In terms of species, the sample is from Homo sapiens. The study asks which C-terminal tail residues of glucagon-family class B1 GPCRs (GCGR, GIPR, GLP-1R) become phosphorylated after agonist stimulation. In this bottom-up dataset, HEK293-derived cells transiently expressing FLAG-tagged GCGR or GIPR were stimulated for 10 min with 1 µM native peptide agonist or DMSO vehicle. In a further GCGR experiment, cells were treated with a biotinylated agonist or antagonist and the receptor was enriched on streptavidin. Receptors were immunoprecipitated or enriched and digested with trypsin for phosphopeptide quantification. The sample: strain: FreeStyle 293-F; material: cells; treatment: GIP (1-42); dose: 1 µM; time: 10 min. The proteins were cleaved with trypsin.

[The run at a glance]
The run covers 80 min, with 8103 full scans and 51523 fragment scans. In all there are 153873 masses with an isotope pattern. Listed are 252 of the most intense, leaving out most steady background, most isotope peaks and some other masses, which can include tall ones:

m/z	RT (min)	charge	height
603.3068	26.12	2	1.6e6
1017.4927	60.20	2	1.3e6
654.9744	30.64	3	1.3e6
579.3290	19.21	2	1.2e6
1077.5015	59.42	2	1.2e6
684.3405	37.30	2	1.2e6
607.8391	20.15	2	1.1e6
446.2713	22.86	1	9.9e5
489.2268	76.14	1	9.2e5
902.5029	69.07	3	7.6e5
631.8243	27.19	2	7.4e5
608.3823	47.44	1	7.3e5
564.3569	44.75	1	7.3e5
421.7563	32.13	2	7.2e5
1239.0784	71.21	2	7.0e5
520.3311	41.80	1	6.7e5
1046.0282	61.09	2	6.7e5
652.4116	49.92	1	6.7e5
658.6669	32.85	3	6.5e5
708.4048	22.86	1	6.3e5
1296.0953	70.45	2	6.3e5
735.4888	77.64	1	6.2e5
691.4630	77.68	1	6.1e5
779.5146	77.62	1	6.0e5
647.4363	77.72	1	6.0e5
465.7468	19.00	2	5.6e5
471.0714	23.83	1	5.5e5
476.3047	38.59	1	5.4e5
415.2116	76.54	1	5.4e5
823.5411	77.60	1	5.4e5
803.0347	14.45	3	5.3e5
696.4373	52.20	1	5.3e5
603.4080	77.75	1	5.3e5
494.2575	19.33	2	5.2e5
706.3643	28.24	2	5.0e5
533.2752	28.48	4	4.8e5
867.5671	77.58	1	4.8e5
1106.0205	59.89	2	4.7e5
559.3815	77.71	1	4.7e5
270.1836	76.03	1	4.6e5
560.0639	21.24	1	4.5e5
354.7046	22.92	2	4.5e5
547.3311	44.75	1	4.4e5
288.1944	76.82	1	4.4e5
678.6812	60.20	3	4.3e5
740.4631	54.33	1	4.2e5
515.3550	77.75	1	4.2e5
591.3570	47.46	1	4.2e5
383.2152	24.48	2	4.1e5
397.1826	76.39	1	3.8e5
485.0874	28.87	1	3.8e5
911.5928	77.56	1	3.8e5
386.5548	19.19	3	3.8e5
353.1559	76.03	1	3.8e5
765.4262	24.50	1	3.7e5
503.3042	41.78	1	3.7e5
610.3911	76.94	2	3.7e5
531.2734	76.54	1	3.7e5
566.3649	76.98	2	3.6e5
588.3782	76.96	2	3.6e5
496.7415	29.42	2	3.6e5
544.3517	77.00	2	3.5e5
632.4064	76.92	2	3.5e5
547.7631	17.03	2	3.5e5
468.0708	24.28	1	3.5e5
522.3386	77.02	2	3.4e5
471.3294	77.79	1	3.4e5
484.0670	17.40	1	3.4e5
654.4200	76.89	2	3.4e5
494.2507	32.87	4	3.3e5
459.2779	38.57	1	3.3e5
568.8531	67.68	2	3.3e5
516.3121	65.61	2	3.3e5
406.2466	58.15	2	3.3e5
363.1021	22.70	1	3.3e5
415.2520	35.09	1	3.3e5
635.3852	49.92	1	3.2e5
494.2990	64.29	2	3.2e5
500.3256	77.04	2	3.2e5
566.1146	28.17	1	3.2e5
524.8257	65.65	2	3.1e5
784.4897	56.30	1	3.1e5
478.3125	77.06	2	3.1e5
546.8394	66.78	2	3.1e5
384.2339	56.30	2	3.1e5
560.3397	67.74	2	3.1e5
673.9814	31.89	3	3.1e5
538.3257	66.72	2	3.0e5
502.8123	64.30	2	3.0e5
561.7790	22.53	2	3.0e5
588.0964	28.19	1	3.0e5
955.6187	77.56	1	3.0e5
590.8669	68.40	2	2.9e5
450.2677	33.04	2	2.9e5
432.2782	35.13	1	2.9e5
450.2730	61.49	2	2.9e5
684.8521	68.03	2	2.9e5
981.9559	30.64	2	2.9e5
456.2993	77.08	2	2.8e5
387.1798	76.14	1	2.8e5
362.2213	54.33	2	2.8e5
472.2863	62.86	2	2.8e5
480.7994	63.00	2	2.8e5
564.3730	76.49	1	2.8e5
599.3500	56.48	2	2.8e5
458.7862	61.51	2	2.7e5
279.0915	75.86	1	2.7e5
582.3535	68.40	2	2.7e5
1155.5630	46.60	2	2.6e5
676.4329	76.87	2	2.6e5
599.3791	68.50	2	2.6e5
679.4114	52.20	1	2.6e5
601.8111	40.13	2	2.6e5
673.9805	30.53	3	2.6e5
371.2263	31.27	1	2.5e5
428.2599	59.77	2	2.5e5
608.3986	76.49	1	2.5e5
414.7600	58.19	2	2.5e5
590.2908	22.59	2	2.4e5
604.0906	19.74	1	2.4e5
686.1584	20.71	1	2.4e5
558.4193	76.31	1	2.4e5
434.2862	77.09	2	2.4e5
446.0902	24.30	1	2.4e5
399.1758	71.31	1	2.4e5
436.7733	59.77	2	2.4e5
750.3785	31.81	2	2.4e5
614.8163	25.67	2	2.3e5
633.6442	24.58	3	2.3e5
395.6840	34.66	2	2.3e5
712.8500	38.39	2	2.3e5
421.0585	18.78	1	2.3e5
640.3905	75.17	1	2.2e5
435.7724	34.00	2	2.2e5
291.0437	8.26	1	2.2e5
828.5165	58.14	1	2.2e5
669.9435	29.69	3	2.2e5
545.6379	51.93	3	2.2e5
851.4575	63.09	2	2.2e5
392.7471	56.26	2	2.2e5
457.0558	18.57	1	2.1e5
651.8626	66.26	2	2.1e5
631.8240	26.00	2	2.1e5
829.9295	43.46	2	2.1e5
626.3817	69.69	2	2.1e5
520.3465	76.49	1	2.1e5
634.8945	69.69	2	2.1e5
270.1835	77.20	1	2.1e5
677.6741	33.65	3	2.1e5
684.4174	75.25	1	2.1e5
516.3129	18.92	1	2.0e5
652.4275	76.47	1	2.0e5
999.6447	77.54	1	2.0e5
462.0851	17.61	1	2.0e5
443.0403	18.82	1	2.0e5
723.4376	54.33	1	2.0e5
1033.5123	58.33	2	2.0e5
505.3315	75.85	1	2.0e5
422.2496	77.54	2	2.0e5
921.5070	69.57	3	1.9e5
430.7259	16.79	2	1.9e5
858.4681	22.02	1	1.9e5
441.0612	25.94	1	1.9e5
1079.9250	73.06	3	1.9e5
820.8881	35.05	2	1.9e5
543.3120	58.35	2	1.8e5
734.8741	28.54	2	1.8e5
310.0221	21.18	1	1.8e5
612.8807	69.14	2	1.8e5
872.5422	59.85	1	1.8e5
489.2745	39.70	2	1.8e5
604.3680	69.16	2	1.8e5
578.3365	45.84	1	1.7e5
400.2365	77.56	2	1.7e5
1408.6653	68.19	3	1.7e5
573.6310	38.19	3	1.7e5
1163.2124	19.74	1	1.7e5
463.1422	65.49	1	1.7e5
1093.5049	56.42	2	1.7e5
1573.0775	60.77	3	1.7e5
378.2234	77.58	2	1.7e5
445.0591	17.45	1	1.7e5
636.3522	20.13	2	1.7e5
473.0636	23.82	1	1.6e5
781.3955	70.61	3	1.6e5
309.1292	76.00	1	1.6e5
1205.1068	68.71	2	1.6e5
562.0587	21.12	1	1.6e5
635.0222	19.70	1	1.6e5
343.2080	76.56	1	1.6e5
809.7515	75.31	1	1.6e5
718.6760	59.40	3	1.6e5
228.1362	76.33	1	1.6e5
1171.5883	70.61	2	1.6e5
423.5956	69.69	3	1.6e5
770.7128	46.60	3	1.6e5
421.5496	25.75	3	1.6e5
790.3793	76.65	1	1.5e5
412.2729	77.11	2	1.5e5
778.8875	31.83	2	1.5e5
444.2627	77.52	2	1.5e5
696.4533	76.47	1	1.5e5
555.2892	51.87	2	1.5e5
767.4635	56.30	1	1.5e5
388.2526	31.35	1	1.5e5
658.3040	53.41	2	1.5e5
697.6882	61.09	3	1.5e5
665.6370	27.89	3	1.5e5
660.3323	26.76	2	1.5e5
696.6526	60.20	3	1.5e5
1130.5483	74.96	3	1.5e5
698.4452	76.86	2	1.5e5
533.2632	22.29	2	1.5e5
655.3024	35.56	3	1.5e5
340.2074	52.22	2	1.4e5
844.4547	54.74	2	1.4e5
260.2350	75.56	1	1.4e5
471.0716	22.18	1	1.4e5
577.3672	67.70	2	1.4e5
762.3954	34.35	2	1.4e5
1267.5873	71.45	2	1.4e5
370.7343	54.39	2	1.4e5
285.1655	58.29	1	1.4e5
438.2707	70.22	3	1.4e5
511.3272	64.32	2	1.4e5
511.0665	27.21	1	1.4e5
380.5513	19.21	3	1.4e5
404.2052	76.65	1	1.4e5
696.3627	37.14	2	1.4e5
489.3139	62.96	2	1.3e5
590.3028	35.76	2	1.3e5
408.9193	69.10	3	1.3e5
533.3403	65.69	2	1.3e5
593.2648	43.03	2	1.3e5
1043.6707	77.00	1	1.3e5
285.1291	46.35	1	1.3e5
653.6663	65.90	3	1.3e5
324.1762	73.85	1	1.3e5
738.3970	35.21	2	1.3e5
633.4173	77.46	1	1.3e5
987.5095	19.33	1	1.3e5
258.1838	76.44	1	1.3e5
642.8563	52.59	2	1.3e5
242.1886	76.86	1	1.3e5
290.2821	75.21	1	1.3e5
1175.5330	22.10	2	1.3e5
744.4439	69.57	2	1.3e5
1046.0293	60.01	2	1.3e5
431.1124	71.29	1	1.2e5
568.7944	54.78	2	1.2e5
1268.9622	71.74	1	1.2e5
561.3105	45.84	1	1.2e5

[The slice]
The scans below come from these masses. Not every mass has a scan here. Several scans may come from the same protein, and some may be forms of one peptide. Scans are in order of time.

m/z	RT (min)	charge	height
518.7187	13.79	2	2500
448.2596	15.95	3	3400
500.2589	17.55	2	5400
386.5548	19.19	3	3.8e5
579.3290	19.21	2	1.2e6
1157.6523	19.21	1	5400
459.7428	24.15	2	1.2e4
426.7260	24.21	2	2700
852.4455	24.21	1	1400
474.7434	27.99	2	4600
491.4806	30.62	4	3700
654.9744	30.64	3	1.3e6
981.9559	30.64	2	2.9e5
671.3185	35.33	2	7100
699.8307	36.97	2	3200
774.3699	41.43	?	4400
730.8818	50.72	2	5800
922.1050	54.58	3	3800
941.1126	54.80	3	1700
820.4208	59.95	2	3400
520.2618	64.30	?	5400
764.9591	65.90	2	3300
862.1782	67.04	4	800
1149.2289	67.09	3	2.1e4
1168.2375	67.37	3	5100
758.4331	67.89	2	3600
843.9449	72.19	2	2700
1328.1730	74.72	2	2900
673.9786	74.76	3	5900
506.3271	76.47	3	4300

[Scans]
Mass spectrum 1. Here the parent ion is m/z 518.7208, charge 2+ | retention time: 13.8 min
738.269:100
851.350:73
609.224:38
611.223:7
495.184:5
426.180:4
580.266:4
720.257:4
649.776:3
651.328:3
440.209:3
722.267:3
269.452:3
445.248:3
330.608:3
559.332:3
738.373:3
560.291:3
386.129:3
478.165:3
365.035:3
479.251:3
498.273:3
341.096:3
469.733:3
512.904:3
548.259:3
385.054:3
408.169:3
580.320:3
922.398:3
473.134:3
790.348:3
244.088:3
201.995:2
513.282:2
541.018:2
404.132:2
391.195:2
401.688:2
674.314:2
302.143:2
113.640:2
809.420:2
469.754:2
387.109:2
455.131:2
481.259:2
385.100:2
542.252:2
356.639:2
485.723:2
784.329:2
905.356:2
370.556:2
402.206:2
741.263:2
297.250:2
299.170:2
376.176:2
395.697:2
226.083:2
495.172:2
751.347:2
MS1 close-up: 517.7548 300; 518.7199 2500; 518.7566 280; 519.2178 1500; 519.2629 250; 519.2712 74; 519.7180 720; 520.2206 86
Likeliest peptide: [+57.0215]-GAIENC[+57.0215]C[+57.0215]R
Estimated confidence: very likely
Protein: Insulin-like growth factor 2 mRNA-binding protein 1 (IGF2BP1, Q9NZI8)
Assignments:
y3 +C[+57.0215]C[+57.0215]R: 495.184
y4 +N: 609.224
y5 +E: 738.269
y6 +I: 851.350
y6^2+: 426.180
y7 +A: 922.398
b3 +[+57.0215]-GAI: 299.170
b5 +EN: 542.252
y5-18: 720.257
y7-17: 905.356

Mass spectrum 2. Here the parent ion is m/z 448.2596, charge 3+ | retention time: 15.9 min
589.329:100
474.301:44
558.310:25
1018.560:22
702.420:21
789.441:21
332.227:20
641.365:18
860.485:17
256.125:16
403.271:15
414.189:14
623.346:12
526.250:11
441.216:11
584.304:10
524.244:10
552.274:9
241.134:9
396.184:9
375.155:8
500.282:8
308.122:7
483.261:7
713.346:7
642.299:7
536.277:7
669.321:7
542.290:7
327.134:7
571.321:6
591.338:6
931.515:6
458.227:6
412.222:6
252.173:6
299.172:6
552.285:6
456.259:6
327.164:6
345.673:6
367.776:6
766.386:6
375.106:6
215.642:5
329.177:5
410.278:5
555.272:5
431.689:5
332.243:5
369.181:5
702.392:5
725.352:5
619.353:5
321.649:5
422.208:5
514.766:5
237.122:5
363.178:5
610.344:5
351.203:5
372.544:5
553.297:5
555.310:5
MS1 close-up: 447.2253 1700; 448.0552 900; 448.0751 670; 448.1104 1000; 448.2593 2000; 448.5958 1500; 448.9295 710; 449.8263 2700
Likeliest peptide: VKPSAASIDAAK[+57.0215]K
Estimated confidence: likely
Alternative assignments: VKPSAASIDAAKK[+57.0215], long shot
Positional isomers that this scan does not fully resolve.
Protein: Streptavidin (P22629, Streptomyces avidinii), a common contaminant, if the peptide is right
Assignments, assuming the first:
y2 +K[+57.0215]K: 332.227
y3 +A: 403.271
y4 +A: 474.301
y5 +D: 589.329
y6 +I: 702.420
y7 +S: 789.441
y8 +A: 860.485
y9 +A: 931.515
y10 +S: 1018.560
y11^2+ +P: 558.310
y11^3+: 372.544
b7: 641.365
y5-18: 571.321
b7-18: 623.346

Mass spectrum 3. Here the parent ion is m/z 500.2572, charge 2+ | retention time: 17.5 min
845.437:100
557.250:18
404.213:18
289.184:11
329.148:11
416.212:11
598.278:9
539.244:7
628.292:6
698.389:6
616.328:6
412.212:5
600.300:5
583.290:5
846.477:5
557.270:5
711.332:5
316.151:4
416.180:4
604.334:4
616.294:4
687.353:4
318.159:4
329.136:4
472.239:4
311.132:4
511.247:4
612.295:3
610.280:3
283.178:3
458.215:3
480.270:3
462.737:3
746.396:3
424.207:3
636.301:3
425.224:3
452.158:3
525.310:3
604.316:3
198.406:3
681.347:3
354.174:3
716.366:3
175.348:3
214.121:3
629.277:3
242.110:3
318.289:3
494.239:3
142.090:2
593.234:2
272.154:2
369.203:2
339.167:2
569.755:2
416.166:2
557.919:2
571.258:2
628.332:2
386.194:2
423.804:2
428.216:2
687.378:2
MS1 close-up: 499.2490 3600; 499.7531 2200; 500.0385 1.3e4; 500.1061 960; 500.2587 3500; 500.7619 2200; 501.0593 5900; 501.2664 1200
Likeliest peptide: no peptide assigned

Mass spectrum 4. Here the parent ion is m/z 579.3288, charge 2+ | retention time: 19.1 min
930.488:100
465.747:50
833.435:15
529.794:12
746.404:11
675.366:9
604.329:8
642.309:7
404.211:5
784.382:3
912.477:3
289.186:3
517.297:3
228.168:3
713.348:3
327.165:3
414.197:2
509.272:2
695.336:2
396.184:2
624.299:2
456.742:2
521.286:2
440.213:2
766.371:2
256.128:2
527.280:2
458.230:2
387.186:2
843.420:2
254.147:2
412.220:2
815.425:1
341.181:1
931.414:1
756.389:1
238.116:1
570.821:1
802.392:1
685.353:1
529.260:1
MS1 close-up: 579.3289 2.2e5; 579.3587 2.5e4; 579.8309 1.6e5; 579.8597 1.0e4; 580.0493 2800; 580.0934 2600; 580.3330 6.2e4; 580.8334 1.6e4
Likeliest peptide: VKPSAASIDAAK
Estimated confidence: near certain
Protein: Streptavidin (P22629, Streptomyces avidinii), a common contaminant
Assignments:
y3 +AAK: 289.186
y4 +D: 404.211
y5 +I: 517.297
y6 +S: 604.329
y7 +A: 675.366
y8 +A: 746.404
y9 +S: 833.435
y10 +P: 930.488
y10^2+: 465.747
y11^2+ +K: 529.794
b2 +VK: 228.168
y4-17: 387.186
y9-18: 815.425
y10-18: 912.477
y10-18^2+: 456.742
y11-17^2+: 521.286
precursor-17^2+: 570.821
int. PSA-18: 238.116
int. PSA: 256.128
int. PSAA: 327.165
int. PSAAS: 414.197
int. PSAASI: 527.280

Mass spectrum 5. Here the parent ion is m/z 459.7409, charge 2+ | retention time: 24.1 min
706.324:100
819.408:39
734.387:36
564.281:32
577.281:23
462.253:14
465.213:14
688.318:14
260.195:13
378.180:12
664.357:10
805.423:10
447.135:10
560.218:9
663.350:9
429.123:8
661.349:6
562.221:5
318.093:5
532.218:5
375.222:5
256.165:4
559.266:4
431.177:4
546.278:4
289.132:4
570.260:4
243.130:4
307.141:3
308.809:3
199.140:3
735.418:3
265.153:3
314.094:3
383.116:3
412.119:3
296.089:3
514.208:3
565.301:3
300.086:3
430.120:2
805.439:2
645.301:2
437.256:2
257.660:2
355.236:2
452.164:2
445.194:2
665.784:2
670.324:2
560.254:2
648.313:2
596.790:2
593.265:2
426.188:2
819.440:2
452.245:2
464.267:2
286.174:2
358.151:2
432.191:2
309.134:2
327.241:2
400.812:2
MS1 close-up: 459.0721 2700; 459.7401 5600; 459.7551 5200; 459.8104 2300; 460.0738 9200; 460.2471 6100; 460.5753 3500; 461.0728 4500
Likeliest peptide: VLEDSDLK
Estimated confidence: near certain
Protein: Endoplasmic reticulum chaperone BiP (HSPA5, P11021)
Assignments:
y2 +LK: 260.195
y3 +D: 375.222
y4 +S: 462.253
y5 +D: 577.281
y6 +E: 706.324
y7 +L: 819.408
y5-18: 559.266
y5-17: 560.254
y6-18: 688.318
int. DSD: 318.093
int. DSDL: 431.177
int. LEDS: 445.194
int. EDSD: 447.135
Likely interfering peptide: LAAVVSAC[+57.0215]K, charge 2, m/z 459.76; its peaks: b3 256.165, y2 307.141, y3 378.180, y4 465.213, y5 564.281, y6 663.350, y7 734.387, y8 805.423

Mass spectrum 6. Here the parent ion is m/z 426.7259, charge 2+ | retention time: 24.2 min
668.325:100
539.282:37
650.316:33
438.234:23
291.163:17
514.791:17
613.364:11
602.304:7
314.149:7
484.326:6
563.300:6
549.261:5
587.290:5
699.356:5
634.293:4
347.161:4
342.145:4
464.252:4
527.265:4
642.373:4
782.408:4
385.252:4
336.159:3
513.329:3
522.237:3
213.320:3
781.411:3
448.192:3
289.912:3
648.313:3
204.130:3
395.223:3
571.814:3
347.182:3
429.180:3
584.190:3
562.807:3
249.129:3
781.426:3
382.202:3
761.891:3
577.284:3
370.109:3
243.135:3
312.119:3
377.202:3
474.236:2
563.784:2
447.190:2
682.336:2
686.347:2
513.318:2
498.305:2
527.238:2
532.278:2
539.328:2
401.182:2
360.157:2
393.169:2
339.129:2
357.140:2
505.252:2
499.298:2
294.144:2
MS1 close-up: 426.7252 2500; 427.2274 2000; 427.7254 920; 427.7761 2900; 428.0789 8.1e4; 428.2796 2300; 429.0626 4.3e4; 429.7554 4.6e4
Likeliest peptide: AIETFSGK
Estimated confidence: near certain
Protein: Insulin-like growth factor 2 mRNA-binding protein 1 (IGF2BP1, Q9NZI8)
Assignments:
y3 +SGK: 291.163
y4 +F: 438.234
y5 +T: 539.282
y6 +E: 668.325
y7 +I: 781.411
y6-18: 650.316
y7-18^2+: 382.202
int. IE: 243.135

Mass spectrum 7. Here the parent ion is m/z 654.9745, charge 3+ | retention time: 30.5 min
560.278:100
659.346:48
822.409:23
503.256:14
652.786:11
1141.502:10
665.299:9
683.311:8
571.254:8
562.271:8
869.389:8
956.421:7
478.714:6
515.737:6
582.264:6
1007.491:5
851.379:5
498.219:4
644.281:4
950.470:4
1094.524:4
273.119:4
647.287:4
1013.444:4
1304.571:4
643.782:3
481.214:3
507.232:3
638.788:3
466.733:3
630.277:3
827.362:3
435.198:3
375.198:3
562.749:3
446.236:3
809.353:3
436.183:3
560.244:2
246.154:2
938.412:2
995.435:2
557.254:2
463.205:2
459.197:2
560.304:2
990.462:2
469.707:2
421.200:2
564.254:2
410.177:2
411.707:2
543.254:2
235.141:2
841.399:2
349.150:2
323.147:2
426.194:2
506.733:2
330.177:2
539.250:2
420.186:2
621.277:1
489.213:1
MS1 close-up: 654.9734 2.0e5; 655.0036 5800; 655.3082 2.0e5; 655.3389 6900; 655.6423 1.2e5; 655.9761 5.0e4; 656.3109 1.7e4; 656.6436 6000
Likeliest peptide: NAHSATTWSGQYVGGAEAR
Estimated confidence: near certain
Protein: Streptavidin (P22629, Streptomyces avidinii), a common contaminant
Assignments:
y2 +AR: 246.154
y3 +E: 375.198
y4 +A: 446.236
y5 +G: 503.256
y6 +G: 560.278
y7 +V: 659.346
y7^2+: 330.177
y8 +Y: 822.409
y8^2+: 411.707
y9 +Q: 950.470
y10 +G: 1007.491
y11 +S: 1094.524
b3 +NAH: 323.147
b4 +S: 410.177
b5 +A: 481.214
b6 +T: 582.264
b7 +T: 683.311
b8 +W: 869.389
b8^2+: 435.198
b9 +S: 956.421
b9^2+: 478.714
b10 +G: 1013.444
b11 +Q: 1141.502
b11^2+: 571.254
b12 +Y: 1304.571
b12^2+: 652.786
y6-17: 543.254
y9-18^2+: 466.733
y10-17: 990.462
y11-17^2+: 539.250
b5-18: 463.205
b6-18: 564.254
b7-18: 665.299
b8-18: 851.379
b8-18^2+: 426.194
b9-18: 938.412
b9-18^2+: 469.707
b10-18: 995.435
b10-18^2+: 498.219
b12-18^2+: 643.782
a8: 841.399
int. SGQ: 273.119
int. GQY: 349.150
int. SGQY: 436.183
int. WSGQ: 459.197
b12-18^2+ 13C: 644.281

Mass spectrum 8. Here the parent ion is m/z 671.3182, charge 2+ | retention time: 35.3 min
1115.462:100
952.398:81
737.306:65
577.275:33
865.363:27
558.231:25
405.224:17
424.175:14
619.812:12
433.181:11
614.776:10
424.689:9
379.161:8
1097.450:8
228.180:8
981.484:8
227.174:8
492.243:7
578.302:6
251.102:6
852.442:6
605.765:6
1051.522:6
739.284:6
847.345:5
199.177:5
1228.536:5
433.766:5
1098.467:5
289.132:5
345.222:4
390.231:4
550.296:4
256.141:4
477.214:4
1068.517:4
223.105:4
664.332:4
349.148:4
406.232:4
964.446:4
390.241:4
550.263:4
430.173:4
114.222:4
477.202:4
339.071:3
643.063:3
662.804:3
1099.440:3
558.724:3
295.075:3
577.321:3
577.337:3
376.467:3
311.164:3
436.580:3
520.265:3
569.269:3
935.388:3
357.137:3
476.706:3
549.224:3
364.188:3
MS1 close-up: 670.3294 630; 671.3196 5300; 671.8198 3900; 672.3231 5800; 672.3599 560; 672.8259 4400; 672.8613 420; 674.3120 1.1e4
Likeliest peptide: ILYSQC[+57.0215]GDVMR
Estimated confidence: near certain
Protein: Myosin light polypeptide 6 (MYL6, P60660) (or a close relative)
Assignments:
y3 +VMR: 405.224
y4 +D: 520.265
y5 +G: 577.275
y6 +C[+57.0215]: 737.306
y7 +Q: 865.363
y7^2+: 433.181
y8 +S: 952.398
y8^2+: 476.706
y9 +Y: 1115.462
y9^2+: 558.231
y10 +L: 1228.536
y10^2+: 614.776
b2 +IL: 227.174
b3 +Y: 390.241
y2-17: 289.132
y7-18: 847.345
y7-18^2+: 424.175
y8-17: 935.388
y9-18: 1097.450
y9-18^2+: 549.224
y10-18^2+: 605.765
a2: 199.177
precursor-17^2+: 662.804
int. YS-28: 223.105
int. YS: 251.102
int. LYS: 364.188
int. YSQ: 379.161
int. LYSQ: 492.243

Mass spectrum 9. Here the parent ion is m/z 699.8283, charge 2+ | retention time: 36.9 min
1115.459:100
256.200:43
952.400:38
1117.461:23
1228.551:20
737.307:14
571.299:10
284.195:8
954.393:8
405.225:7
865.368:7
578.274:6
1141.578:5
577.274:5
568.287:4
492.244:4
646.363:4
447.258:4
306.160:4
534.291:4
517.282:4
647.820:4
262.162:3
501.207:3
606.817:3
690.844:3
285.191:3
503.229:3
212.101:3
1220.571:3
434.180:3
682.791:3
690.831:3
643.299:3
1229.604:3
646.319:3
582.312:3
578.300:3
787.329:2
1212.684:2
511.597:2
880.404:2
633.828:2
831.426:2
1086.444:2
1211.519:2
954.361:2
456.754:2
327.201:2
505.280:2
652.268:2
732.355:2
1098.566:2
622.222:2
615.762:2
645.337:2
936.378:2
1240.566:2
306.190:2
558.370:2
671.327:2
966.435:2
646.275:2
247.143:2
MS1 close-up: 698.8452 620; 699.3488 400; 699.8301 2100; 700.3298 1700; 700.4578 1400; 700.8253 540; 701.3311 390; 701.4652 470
Against scan 8, this peptide measures about 57.02 Da heavier. Shared peaks include that scan's y3, y5, y6, y7, y8, y9 and y10. Shifted by that mass: scan 8's b2 to 284.195, b3 to 447.258.
Likeliest peptide: [+57.0215]-ILYSQC[+57.0215]GDVMR
Estimated confidence: likely
Protein: Myosin light polypeptide 6 (MYL6, P60660) (or a close relative), if the peptide is right
Assignments:
y2 +MR: 306.160
y3 +V: 405.225
y5 +GD: 577.274
y6 +C[+57.0215]: 737.307
y7 +Q: 865.368
y8 +S: 952.400
y9 +Y: 1115.459
y10 +L: 1228.551
b2 +[+57.0215]-IL: 284.195
b3 +Y: 447.258
b4 +S: 534.291
y4-17: 503.229
y10-17: 1211.519
a2: 256.200
precursor-18^2+: 690.831
int. LYSQ: 492.244

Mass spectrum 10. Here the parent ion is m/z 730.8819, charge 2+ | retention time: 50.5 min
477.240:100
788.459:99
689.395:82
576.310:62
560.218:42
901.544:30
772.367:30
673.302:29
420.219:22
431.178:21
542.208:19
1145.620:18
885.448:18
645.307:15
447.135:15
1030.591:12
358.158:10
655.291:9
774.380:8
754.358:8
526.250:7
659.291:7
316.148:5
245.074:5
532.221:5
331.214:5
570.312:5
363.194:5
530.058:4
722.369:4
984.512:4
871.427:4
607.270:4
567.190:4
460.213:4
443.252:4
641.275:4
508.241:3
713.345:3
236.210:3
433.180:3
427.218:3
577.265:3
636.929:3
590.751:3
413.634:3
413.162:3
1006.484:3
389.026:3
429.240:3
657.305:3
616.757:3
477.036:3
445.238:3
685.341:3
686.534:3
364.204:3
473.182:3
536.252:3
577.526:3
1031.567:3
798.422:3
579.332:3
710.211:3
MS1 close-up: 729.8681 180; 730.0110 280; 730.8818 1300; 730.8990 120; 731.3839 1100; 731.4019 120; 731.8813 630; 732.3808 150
Likeliest peptide: SDIDEIVLVGGSTR
Estimated confidence: near certain
Protein: Endoplasmic reticulum chaperone BiP (HSPA5, P11021)
Assignments:
y3 +STR: 363.194
y4 +G: 420.219
y5 +G: 477.240
y6 +V: 576.310
y7 +L: 689.395
y8 +V: 788.459
y9 +I: 901.544
y10 +E: 1030.591
y11 +D: 1145.620
b3 +SDI: 316.148
b4 +D: 431.178
b5 +E: 560.218
b6 +I: 673.302
b7 +V: 772.367
b8 +L: 885.448
b9 +V: 984.512
y5-17: 460.213
b4-18: 413.162
b5-18: 542.208
b6-18: 655.291
b7-18: 754.358
a5: 532.221
a6: 645.307
precursor-17^2+: 722.369
int. DE: 245.074
int. IDE: 358.158

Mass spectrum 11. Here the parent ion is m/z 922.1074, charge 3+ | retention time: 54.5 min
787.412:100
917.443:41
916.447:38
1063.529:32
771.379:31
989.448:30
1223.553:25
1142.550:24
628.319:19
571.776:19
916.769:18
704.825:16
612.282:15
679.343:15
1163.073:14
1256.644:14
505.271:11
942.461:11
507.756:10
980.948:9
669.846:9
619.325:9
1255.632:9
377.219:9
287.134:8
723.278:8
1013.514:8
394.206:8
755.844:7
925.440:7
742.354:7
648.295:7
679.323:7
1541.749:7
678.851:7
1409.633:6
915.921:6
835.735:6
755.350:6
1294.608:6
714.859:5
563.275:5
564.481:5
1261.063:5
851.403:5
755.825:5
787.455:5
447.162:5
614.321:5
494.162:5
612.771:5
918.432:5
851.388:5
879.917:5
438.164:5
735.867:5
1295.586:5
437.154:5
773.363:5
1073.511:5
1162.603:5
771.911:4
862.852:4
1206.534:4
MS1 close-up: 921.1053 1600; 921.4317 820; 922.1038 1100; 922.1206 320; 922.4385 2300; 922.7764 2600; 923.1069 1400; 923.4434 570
Likeliest peptide: AYHEQLTVAEITNAC[+57.0215]FEPANQMVK
Estimated confidence: near certain
Protein: Tubulin alpha-1C chain (TUBA1C, Q9BQE3)
Assignments:
y3 +MVK: 377.219
y4 +Q: 505.271
y5 +N: 619.325
y7 +PA: 787.412
y7^2+: 394.206
y8 +E: 916.447
y9 +F: 1063.529
y10 +C[+57.0215]: 1223.553
y10^2+: 612.282
y11 +A: 1294.608
y12^2+ +N: 704.825
y13^2+ +T: 755.350
b6: 742.354
b8 +TV: 942.461
b9 +A: 1013.514
b10 +E: 1142.550
b10^2+: 571.776
b11 +I: 1255.632
b11^2+: 628.319
b12^2+ +T: 678.851
b13^2+ +N: 735.867
b14 +A: 1541.749
b14^2+: 771.379
b15^2+ +C[+57.0215]: 851.403
b17^2+ +FE: 989.448
b19^2+ +PA: 1073.511
y10-17: 1206.534
b8-17: 925.440
b10-17^2+: 563.275
b12-18^2+: 669.846
b16-18^2+: 915.921
b17-17^2+: 980.948
int. TNA: 287.134
int. TNAC[+57.0215]: 447.162
y8 13C: 917.443

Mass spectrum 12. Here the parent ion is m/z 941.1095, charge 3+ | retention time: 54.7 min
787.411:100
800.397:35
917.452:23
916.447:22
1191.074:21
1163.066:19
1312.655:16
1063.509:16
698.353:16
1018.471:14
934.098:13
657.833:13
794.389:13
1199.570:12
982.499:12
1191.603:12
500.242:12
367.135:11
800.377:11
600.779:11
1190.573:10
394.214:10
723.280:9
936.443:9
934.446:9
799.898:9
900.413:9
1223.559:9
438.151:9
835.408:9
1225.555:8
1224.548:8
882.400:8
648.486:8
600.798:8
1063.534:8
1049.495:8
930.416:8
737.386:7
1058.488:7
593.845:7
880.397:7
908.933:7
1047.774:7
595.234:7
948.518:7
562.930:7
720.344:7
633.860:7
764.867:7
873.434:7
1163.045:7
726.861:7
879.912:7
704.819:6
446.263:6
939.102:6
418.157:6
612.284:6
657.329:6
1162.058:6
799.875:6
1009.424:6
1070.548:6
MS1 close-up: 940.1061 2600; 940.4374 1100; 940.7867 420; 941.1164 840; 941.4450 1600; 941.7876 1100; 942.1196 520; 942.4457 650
Likeliest peptide: AYH[+57.0215]EQLTVAEITNAC[+57.0215]FEPANQMVK
Estimated confidence: long shot
Alternative assignments: [+57.0215]-AYHEQLTVAEITNAC[+57.0215]FEPANQMVK, long shot
Positional isomers that this scan does not fully resolve.
Protein: Tubulin alpha-1C chain (TUBA1C, Q9BQE3), if the peptide is right
Assignments, assuming the first:
y7: 787.411
y7^2+: 394.214
y8 +E: 916.447
y9 +F: 1063.534
y10 +C[+57.0215]: 1223.559
y10^2+: 612.284
y12^2+ +NA: 704.819
b7: 900.413
b8^2+ +V: 500.242
b10 +AE: 1199.570
b11 +I: 1312.655
b14^2+ +TNA: 799.898
b15^2+ +C[+57.0215]: 879.912
b7-18: 882.400
b12-18^2+: 698.353
y8 13C: 917.452

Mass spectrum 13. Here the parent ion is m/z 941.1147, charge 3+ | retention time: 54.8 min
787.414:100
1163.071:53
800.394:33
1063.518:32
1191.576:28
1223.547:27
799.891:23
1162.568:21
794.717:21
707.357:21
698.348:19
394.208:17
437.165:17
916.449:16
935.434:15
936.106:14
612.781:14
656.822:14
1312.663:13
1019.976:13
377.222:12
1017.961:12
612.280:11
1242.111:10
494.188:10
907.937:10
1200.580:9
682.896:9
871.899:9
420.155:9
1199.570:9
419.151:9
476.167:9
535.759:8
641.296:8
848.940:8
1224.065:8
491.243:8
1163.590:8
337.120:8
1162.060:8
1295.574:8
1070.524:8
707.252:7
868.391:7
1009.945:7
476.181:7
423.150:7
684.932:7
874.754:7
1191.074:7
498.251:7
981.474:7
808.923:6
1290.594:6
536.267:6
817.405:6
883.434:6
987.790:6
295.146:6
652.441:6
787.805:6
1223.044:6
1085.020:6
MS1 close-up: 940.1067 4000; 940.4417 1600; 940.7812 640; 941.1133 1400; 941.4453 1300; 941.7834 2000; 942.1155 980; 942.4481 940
Likeliest peptide: unidentified

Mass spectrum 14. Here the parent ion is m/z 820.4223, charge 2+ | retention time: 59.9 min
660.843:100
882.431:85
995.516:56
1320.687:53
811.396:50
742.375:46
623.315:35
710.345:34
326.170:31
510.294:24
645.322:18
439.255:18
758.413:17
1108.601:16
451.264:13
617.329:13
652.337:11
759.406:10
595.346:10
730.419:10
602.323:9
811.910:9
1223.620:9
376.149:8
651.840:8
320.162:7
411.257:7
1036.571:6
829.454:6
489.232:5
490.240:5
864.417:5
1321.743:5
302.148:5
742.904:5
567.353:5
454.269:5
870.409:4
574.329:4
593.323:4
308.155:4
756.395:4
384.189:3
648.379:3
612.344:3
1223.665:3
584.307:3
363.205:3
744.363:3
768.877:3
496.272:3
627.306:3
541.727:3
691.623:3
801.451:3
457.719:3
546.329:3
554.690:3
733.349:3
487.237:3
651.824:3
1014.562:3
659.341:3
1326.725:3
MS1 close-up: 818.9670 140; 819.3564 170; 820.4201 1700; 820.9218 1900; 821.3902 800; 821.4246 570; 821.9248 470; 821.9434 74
Likeliest peptide: GVYPDLLATSGDYLR
Estimated confidence: near certain
Protein: DDB1- and CUL4-associated factor 7 (DCAF7, P61962)
Assignments:
y3 +YLR: 451.264
y5 +GD: 623.315
y6 +S: 710.345
y7 +T: 811.396
y8 +A: 882.431
y9 +L: 995.516
y10 +L: 1108.601
y11 +D: 1223.620
y12 +P: 1320.687
y12^2+: 660.843
y13^2+ +Y: 742.375
b3 +GVY: 320.162
b6 +PDL: 645.322
b7 +L: 758.413
b8 +A: 829.454
y8-18: 864.417
y12-18^2+: 651.840
y12-17^2+: 652.337
b3-18: 302.148
b6-18: 627.306
a6: 617.329
a8: 801.451
precursor-17^2+: 811.910
int. PDL: 326.170
int. YPD: 376.149
int. PDLL: 439.255
int. YPDL: 489.232
int. PDLLA: 510.294

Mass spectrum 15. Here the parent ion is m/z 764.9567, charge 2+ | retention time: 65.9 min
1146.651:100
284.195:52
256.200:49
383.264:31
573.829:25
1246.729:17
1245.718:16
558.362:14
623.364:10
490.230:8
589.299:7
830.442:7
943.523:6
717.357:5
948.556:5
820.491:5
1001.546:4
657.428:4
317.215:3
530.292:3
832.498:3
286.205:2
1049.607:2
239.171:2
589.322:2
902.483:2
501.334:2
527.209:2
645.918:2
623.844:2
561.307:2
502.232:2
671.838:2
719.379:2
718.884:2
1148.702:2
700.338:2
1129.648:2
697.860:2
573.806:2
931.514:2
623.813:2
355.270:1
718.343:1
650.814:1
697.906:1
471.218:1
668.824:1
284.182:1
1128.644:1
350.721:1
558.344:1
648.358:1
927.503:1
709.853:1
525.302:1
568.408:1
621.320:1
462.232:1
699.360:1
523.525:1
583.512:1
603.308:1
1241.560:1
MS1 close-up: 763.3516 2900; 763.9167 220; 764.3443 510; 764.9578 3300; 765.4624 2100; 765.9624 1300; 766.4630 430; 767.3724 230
Likeliest peptide: [+57.0215]-LLVPTQYVGAIIGK
Estimated confidence: likely
Protein: Insulin-like growth factor 2 mRNA-binding protein 1 (IGF2BP1, Q9NZI8), if the peptide is right
Assignments:
y3 +IGK: 317.215
y5 +AI: 501.334
y6 +G: 558.362
y7 +V: 657.428
y8 +Y: 820.491
y9 +Q: 948.556
y10 +T: 1049.607
y10^2+: 525.302
y11 +P: 1146.651
y11^2+: 573.829
y12 +V: 1245.718
y12^2+: 623.364
b2 +[+57.0215]-LL: 284.195
b3 +V: 383.264
y11-18: 1128.644
a2: 256.200
a3: 355.270
int. PTQY: 490.230
int. PTQYV: 589.299
y11-18 13C: 1129.648
y12 13C: 1246.729

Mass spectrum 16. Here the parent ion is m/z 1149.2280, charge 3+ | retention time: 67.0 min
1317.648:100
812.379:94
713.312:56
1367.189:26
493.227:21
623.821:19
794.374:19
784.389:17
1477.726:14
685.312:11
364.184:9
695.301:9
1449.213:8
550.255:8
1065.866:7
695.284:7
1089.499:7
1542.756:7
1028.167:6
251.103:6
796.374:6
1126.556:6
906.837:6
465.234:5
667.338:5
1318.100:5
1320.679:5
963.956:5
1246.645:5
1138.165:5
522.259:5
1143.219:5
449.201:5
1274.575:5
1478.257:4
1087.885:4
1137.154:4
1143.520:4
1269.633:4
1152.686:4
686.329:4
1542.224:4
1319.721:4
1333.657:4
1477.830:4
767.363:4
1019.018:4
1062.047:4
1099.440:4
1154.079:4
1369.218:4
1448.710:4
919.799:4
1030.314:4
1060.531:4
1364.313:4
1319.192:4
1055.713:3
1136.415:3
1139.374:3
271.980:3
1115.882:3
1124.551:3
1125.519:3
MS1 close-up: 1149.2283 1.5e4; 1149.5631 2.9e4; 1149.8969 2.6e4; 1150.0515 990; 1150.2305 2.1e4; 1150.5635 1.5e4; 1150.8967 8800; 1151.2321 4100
Likeliest peptide: SYIEGYVPSQADVAVFEAVSSPPPADLC[+57.0215]HALR
Estimated confidence: very likely
Protein: Elongation factor 1-beta (EEF1B2, P24534)
Assignments:
y11: 1246.645
y11^2+: 623.821
y12 +S: 1333.657
y12^2+: 667.338
y19^2+: 1019.018
y25^2+: 1317.648
y26^2+ +V: 1367.189
y27^2+ +Y: 1448.710
y29^3+ +EG: 1028.167
y30^3+ +I: 1065.866
b2 +SY: 251.103
b3 +I: 364.184
b4 +E: 493.227
b5 +G: 550.255
b6 +Y: 713.312
b7 +V: 812.379
b6-18: 695.301
b7-18: 794.374
a4: 465.234
a6: 685.312
a7: 784.389
precursor-18^3+: 1143.219
int. EGYV: 449.201
y27^2+ 13C: 1449.213

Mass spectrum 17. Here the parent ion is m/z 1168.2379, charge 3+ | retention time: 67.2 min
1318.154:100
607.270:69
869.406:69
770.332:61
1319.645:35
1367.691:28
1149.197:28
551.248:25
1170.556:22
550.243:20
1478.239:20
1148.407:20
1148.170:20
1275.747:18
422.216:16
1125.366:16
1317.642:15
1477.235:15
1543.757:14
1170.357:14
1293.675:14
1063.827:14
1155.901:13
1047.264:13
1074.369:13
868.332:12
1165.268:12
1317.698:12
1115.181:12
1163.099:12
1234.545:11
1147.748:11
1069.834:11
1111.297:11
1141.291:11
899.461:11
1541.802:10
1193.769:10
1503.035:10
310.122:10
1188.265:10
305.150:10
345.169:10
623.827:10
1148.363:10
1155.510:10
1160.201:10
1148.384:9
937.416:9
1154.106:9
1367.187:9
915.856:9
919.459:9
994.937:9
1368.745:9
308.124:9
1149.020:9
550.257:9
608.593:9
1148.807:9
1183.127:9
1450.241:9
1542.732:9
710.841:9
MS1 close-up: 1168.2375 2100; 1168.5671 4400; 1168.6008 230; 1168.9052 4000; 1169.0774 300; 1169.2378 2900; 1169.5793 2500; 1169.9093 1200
Likeliest peptide: [+57.0215]-SYIEGYVPSQADVAVFEAVSSPPPADLC[+57.0215]HALR
Estimated confidence: toss-up
Protein: Elongation factor 1-beta (EEF1B2, P24534), if the peptide is right
Assignments:
y11^2+: 623.827
y13^2+ +SS: 710.841
y25^2+: 1317.642
y26^2+ +V: 1367.187
y28^2+ +GY: 1477.235
b2 +[+57.0215]-SY: 308.124
b4 +IE: 550.257
b5 +G: 607.270
b6 +Y: 770.332
b7 +V: 869.406
y26^2+ 13C: 1367.691

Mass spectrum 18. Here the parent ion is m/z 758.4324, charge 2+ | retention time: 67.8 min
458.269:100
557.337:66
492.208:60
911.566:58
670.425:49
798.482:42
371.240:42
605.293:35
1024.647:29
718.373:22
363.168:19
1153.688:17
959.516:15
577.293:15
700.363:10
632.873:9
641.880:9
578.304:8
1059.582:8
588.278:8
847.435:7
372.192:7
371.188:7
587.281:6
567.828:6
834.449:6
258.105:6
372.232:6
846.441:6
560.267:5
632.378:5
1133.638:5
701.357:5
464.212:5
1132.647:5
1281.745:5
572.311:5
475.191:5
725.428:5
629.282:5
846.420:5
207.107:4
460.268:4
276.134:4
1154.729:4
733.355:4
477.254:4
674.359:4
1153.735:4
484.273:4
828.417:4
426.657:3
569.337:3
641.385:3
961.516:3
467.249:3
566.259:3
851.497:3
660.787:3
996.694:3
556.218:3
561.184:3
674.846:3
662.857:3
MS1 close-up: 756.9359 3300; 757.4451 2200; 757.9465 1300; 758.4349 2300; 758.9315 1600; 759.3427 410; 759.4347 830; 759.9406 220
Likeliest peptide: SFQEILQIVSPVR
Estimated confidence: near certain
Protein: Protein MON2 homolog (MON2, Q7Z3U7)
Assignments:
y3 +PVR: 371.240
y4 +S: 458.269
y5 +V: 557.337
y6 +I: 670.425
y7 +Q: 798.482
y8 +L: 911.566
y9 +I: 1024.647
y10 +E: 1153.688
y11 +Q: 1281.745
y11^2+: 641.385
b3 +SFQ: 363.168
b4 +E: 492.208
b5 +I: 605.293
b6 +L: 718.373
b7 +Q: 846.441
b8 +I: 959.516
y11-18^2+: 632.378
y11-17^2+: 632.873
b4-17: 475.191
b5-18: 587.281
b6-18: 700.363
b6-17: 701.357
b7-18: 828.417
a4: 464.212
a5: 577.293
int. FQ: 276.134
int. QEIL: 484.273

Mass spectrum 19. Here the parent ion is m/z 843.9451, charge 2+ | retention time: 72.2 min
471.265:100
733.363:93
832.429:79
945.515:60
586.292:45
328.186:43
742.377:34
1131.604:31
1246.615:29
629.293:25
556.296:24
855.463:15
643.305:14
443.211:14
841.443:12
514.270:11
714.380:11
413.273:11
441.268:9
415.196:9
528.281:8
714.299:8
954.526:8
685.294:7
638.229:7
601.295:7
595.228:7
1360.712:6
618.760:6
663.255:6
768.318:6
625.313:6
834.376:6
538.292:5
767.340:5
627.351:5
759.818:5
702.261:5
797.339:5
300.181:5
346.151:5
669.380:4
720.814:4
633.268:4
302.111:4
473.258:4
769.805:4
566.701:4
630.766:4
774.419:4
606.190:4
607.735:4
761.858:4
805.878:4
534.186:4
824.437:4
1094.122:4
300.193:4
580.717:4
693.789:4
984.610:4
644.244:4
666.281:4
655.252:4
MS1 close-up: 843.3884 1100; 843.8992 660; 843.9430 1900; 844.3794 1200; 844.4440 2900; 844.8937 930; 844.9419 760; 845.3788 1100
Likeliest peptide: IDVIDWLVFDPAQR
Estimated confidence: near certain
Protein: Nuclear pore complex protein Nup107 (NUP107, P57740)
Assignments:
y4: 471.265
y5 +D: 586.292
y6 +F: 733.363
y7 +V: 832.429
y8 +L: 945.515
y8^2+: 473.258
y9 +W: 1131.604
y10 +D: 1246.615
b3 +IDV: 328.186
b4 +I: 441.268
b5 +D: 556.296
b6 +W: 742.377
b7 +L: 855.463
b8 +V: 954.526
b5-18: 538.292
a3: 300.193
a4: 413.273
a6: 714.380
int. DW: 302.111
int. IDW: 415.196
int. DVID: 443.211
int. IDWL: 528.281

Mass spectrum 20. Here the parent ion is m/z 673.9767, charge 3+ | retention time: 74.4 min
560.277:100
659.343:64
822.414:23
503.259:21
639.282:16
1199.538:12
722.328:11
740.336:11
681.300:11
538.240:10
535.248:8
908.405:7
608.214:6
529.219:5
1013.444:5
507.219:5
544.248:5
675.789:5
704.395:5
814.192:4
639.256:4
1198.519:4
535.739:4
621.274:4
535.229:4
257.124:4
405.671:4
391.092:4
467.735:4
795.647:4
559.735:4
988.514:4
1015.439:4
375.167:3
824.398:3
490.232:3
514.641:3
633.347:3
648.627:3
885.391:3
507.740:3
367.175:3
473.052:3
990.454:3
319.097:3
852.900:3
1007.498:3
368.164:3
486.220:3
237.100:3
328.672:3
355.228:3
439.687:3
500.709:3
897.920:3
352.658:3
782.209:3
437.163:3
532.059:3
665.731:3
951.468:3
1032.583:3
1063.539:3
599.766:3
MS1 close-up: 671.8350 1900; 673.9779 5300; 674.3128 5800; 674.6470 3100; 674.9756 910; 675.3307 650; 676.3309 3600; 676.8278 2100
Likeliest peptide: [+57.0215]-NAHSATTWSGQYVGGAEAR
Estimated confidence: toss-up
Alternative assignments: NAH[+57.0215]SATTWSGQYVGGAEAR, long shot
Positional isomers that this scan does not fully resolve.
Protein: Streptavidin (P22629, Streptomyces avidinii), a common contaminant, if the peptide is right
Assignments, assuming the first:
y5: 503.259
y6 +G: 560.277
y7 +V: 659.343
y8 +Y: 822.414
y10 +GQ: 1007.498
b5: 538.240
b6 +T: 639.282
b7 +T: 740.336
b9 +WS: 1013.444
b9^2+: 507.219
b10^2+ +G: 535.739
b11 +Q: 1198.519
b11^2+: 599.766
b12^2+ +Y: 681.300
y10-17: 990.454
b6-18: 621.274
b7-18: 722.328
b8-18: 908.405
int. AHSA: 367.175
int. TWS: 375.167

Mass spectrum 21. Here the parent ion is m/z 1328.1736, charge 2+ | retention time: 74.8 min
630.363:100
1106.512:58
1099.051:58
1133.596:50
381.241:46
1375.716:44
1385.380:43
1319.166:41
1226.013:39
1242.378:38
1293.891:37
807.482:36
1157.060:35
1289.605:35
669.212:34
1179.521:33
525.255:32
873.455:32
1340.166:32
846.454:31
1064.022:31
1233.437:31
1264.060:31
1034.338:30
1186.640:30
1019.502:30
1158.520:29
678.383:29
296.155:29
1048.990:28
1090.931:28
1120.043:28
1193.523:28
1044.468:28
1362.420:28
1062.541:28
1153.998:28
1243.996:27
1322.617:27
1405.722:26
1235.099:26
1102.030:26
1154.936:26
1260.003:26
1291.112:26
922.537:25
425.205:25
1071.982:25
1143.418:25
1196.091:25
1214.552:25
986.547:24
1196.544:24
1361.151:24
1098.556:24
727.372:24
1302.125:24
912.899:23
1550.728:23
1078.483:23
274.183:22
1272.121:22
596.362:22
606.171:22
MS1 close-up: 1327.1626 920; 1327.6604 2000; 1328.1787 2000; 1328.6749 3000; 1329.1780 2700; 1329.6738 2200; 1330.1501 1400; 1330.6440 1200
Likeliest peptide: NVVFGLGGELFLWDGEDSSFLVVR
Estimated confidence: very likely
Protein: Nuclear pore complex protein Nup88 (NUP88, Q99567)
Assignments:
y2 +VR: 274.183
y7: 807.482
y20^2+: 1098.556
b6: 630.363
b9 +GGE: 873.455
b10 +L: 986.547
b11 +F: 1133.596
b3-17: 296.155
b8-17: 727.372
precursor-18^2+: 1319.166
y20^2+ 13C: 1099.051

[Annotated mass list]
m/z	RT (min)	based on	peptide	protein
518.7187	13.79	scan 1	[+57.0215]-GAIENC[+57.0215]C[+57.0215]R	IGF2BP1
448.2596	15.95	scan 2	VKPSAASIDAAK[+57.0215]K (uncertain)	Streptavidin (P22629) of Streptomyces avidinii, a contaminant, if the peptide is right
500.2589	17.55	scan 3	not assigned	-
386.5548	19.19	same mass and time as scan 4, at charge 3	VKPSAASIDAAK	Streptavidin (P22629) of Streptomyces avidinii, a contaminant
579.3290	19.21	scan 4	VKPSAASIDAAK	Streptavidin (P22629) of Streptomyces avidinii, a contaminant
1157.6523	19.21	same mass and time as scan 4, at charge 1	VKPSAASIDAAK	Streptavidin (P22629) of Streptomyces avidinii, a contaminant
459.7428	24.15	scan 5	VLEDSDLK	HSPA5
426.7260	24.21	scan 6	AIETFSGK	IGF2BP1
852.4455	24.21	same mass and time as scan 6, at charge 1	AIETFSGK	IGF2BP1
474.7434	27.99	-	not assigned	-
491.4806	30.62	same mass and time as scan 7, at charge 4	NAHSATTWSGQYVGGAEAR	Streptavidin (P22629) of Streptomyces avidinii, a contaminant
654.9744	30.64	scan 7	NAHSATTWSGQYVGGAEAR	Streptavidin (P22629) of Streptomyces avidinii, a contaminant
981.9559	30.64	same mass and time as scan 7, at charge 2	NAHSATTWSGQYVGGAEAR	Streptavidin (P22629) of Streptomyces avidinii, a contaminant
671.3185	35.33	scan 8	ILYSQC[+57.0215]GDVMR	MYL6 (or a close relative)
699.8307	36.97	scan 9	[+57.0215]-ILYSQC[+57.0215]GDVMR (uncertain)	MYL6 (or a close relative), if the peptide is right
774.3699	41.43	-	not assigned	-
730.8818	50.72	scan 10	SDIDEIVLVGGSTR	HSPA5
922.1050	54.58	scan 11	AYHEQLTVAEITNAC[+57.0215]FEPANQMVK	TUBA1C
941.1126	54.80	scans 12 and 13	AYH[+57.0215]EQLTVAEITNAC[+57.0215]FEPANQMVK (only a guess)	TUBA1C, if the peptide is right
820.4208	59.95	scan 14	GVYPDLLATSGDYLR	DCAF7
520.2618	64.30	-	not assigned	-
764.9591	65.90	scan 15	[+57.0215]-LLVPTQYVGAIIGK (uncertain)	IGF2BP1, if the peptide is right
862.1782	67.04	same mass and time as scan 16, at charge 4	SYIEGYVPSQADVAVFEAVSSPPPADLC[+57.0215]HALR	EEF1B2
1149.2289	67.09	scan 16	SYIEGYVPSQADVAVFEAVSSPPPADLC[+57.0215]HALR	EEF1B2
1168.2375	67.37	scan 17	[+57.0215]-SYIEGYVPSQADVAVFEAVSSPPPADLC[+57.0215]HALR (only a guess)	EEF1B2, if the peptide is right
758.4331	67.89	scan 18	SFQEILQIVSPVR	MON2
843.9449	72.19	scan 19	IDVIDWLVFDPAQR	NUP107
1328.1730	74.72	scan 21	NVVFGLGGELFLWDGEDSSFLVVR	NUP88
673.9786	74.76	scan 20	[+57.0215]-NAHSATTWSGQYVGGAEAR (only a guess)	Streptavidin (P22629) of Streptomyces avidinii, a contaminant, if the peptide is right
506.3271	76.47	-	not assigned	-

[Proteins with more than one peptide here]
- Scans 1 and 6: 2 peptides of Insulin-like growth factor 2 mRNA-binding protein 1 (IGF2BP1, Q9NZI8). These scans cover residues 53-60 and 331-338 of its 577 residues. Scan 15 may belong here too.
- Scans 4 and 7: 2 peptides of Streptavidin (P22629, Streptomyces avidinii), a common contaminant. These scans cover residues 109-127 and 157-168 of its 183 residues. Scans 2 and 20 may belong here too.
- Scans 5 and 10: 2 peptides of Endoplasmic reticulum chaperone BiP (HSPA5, P11021). These scans cover residues 345-352 and 354-367 of its 654 residues.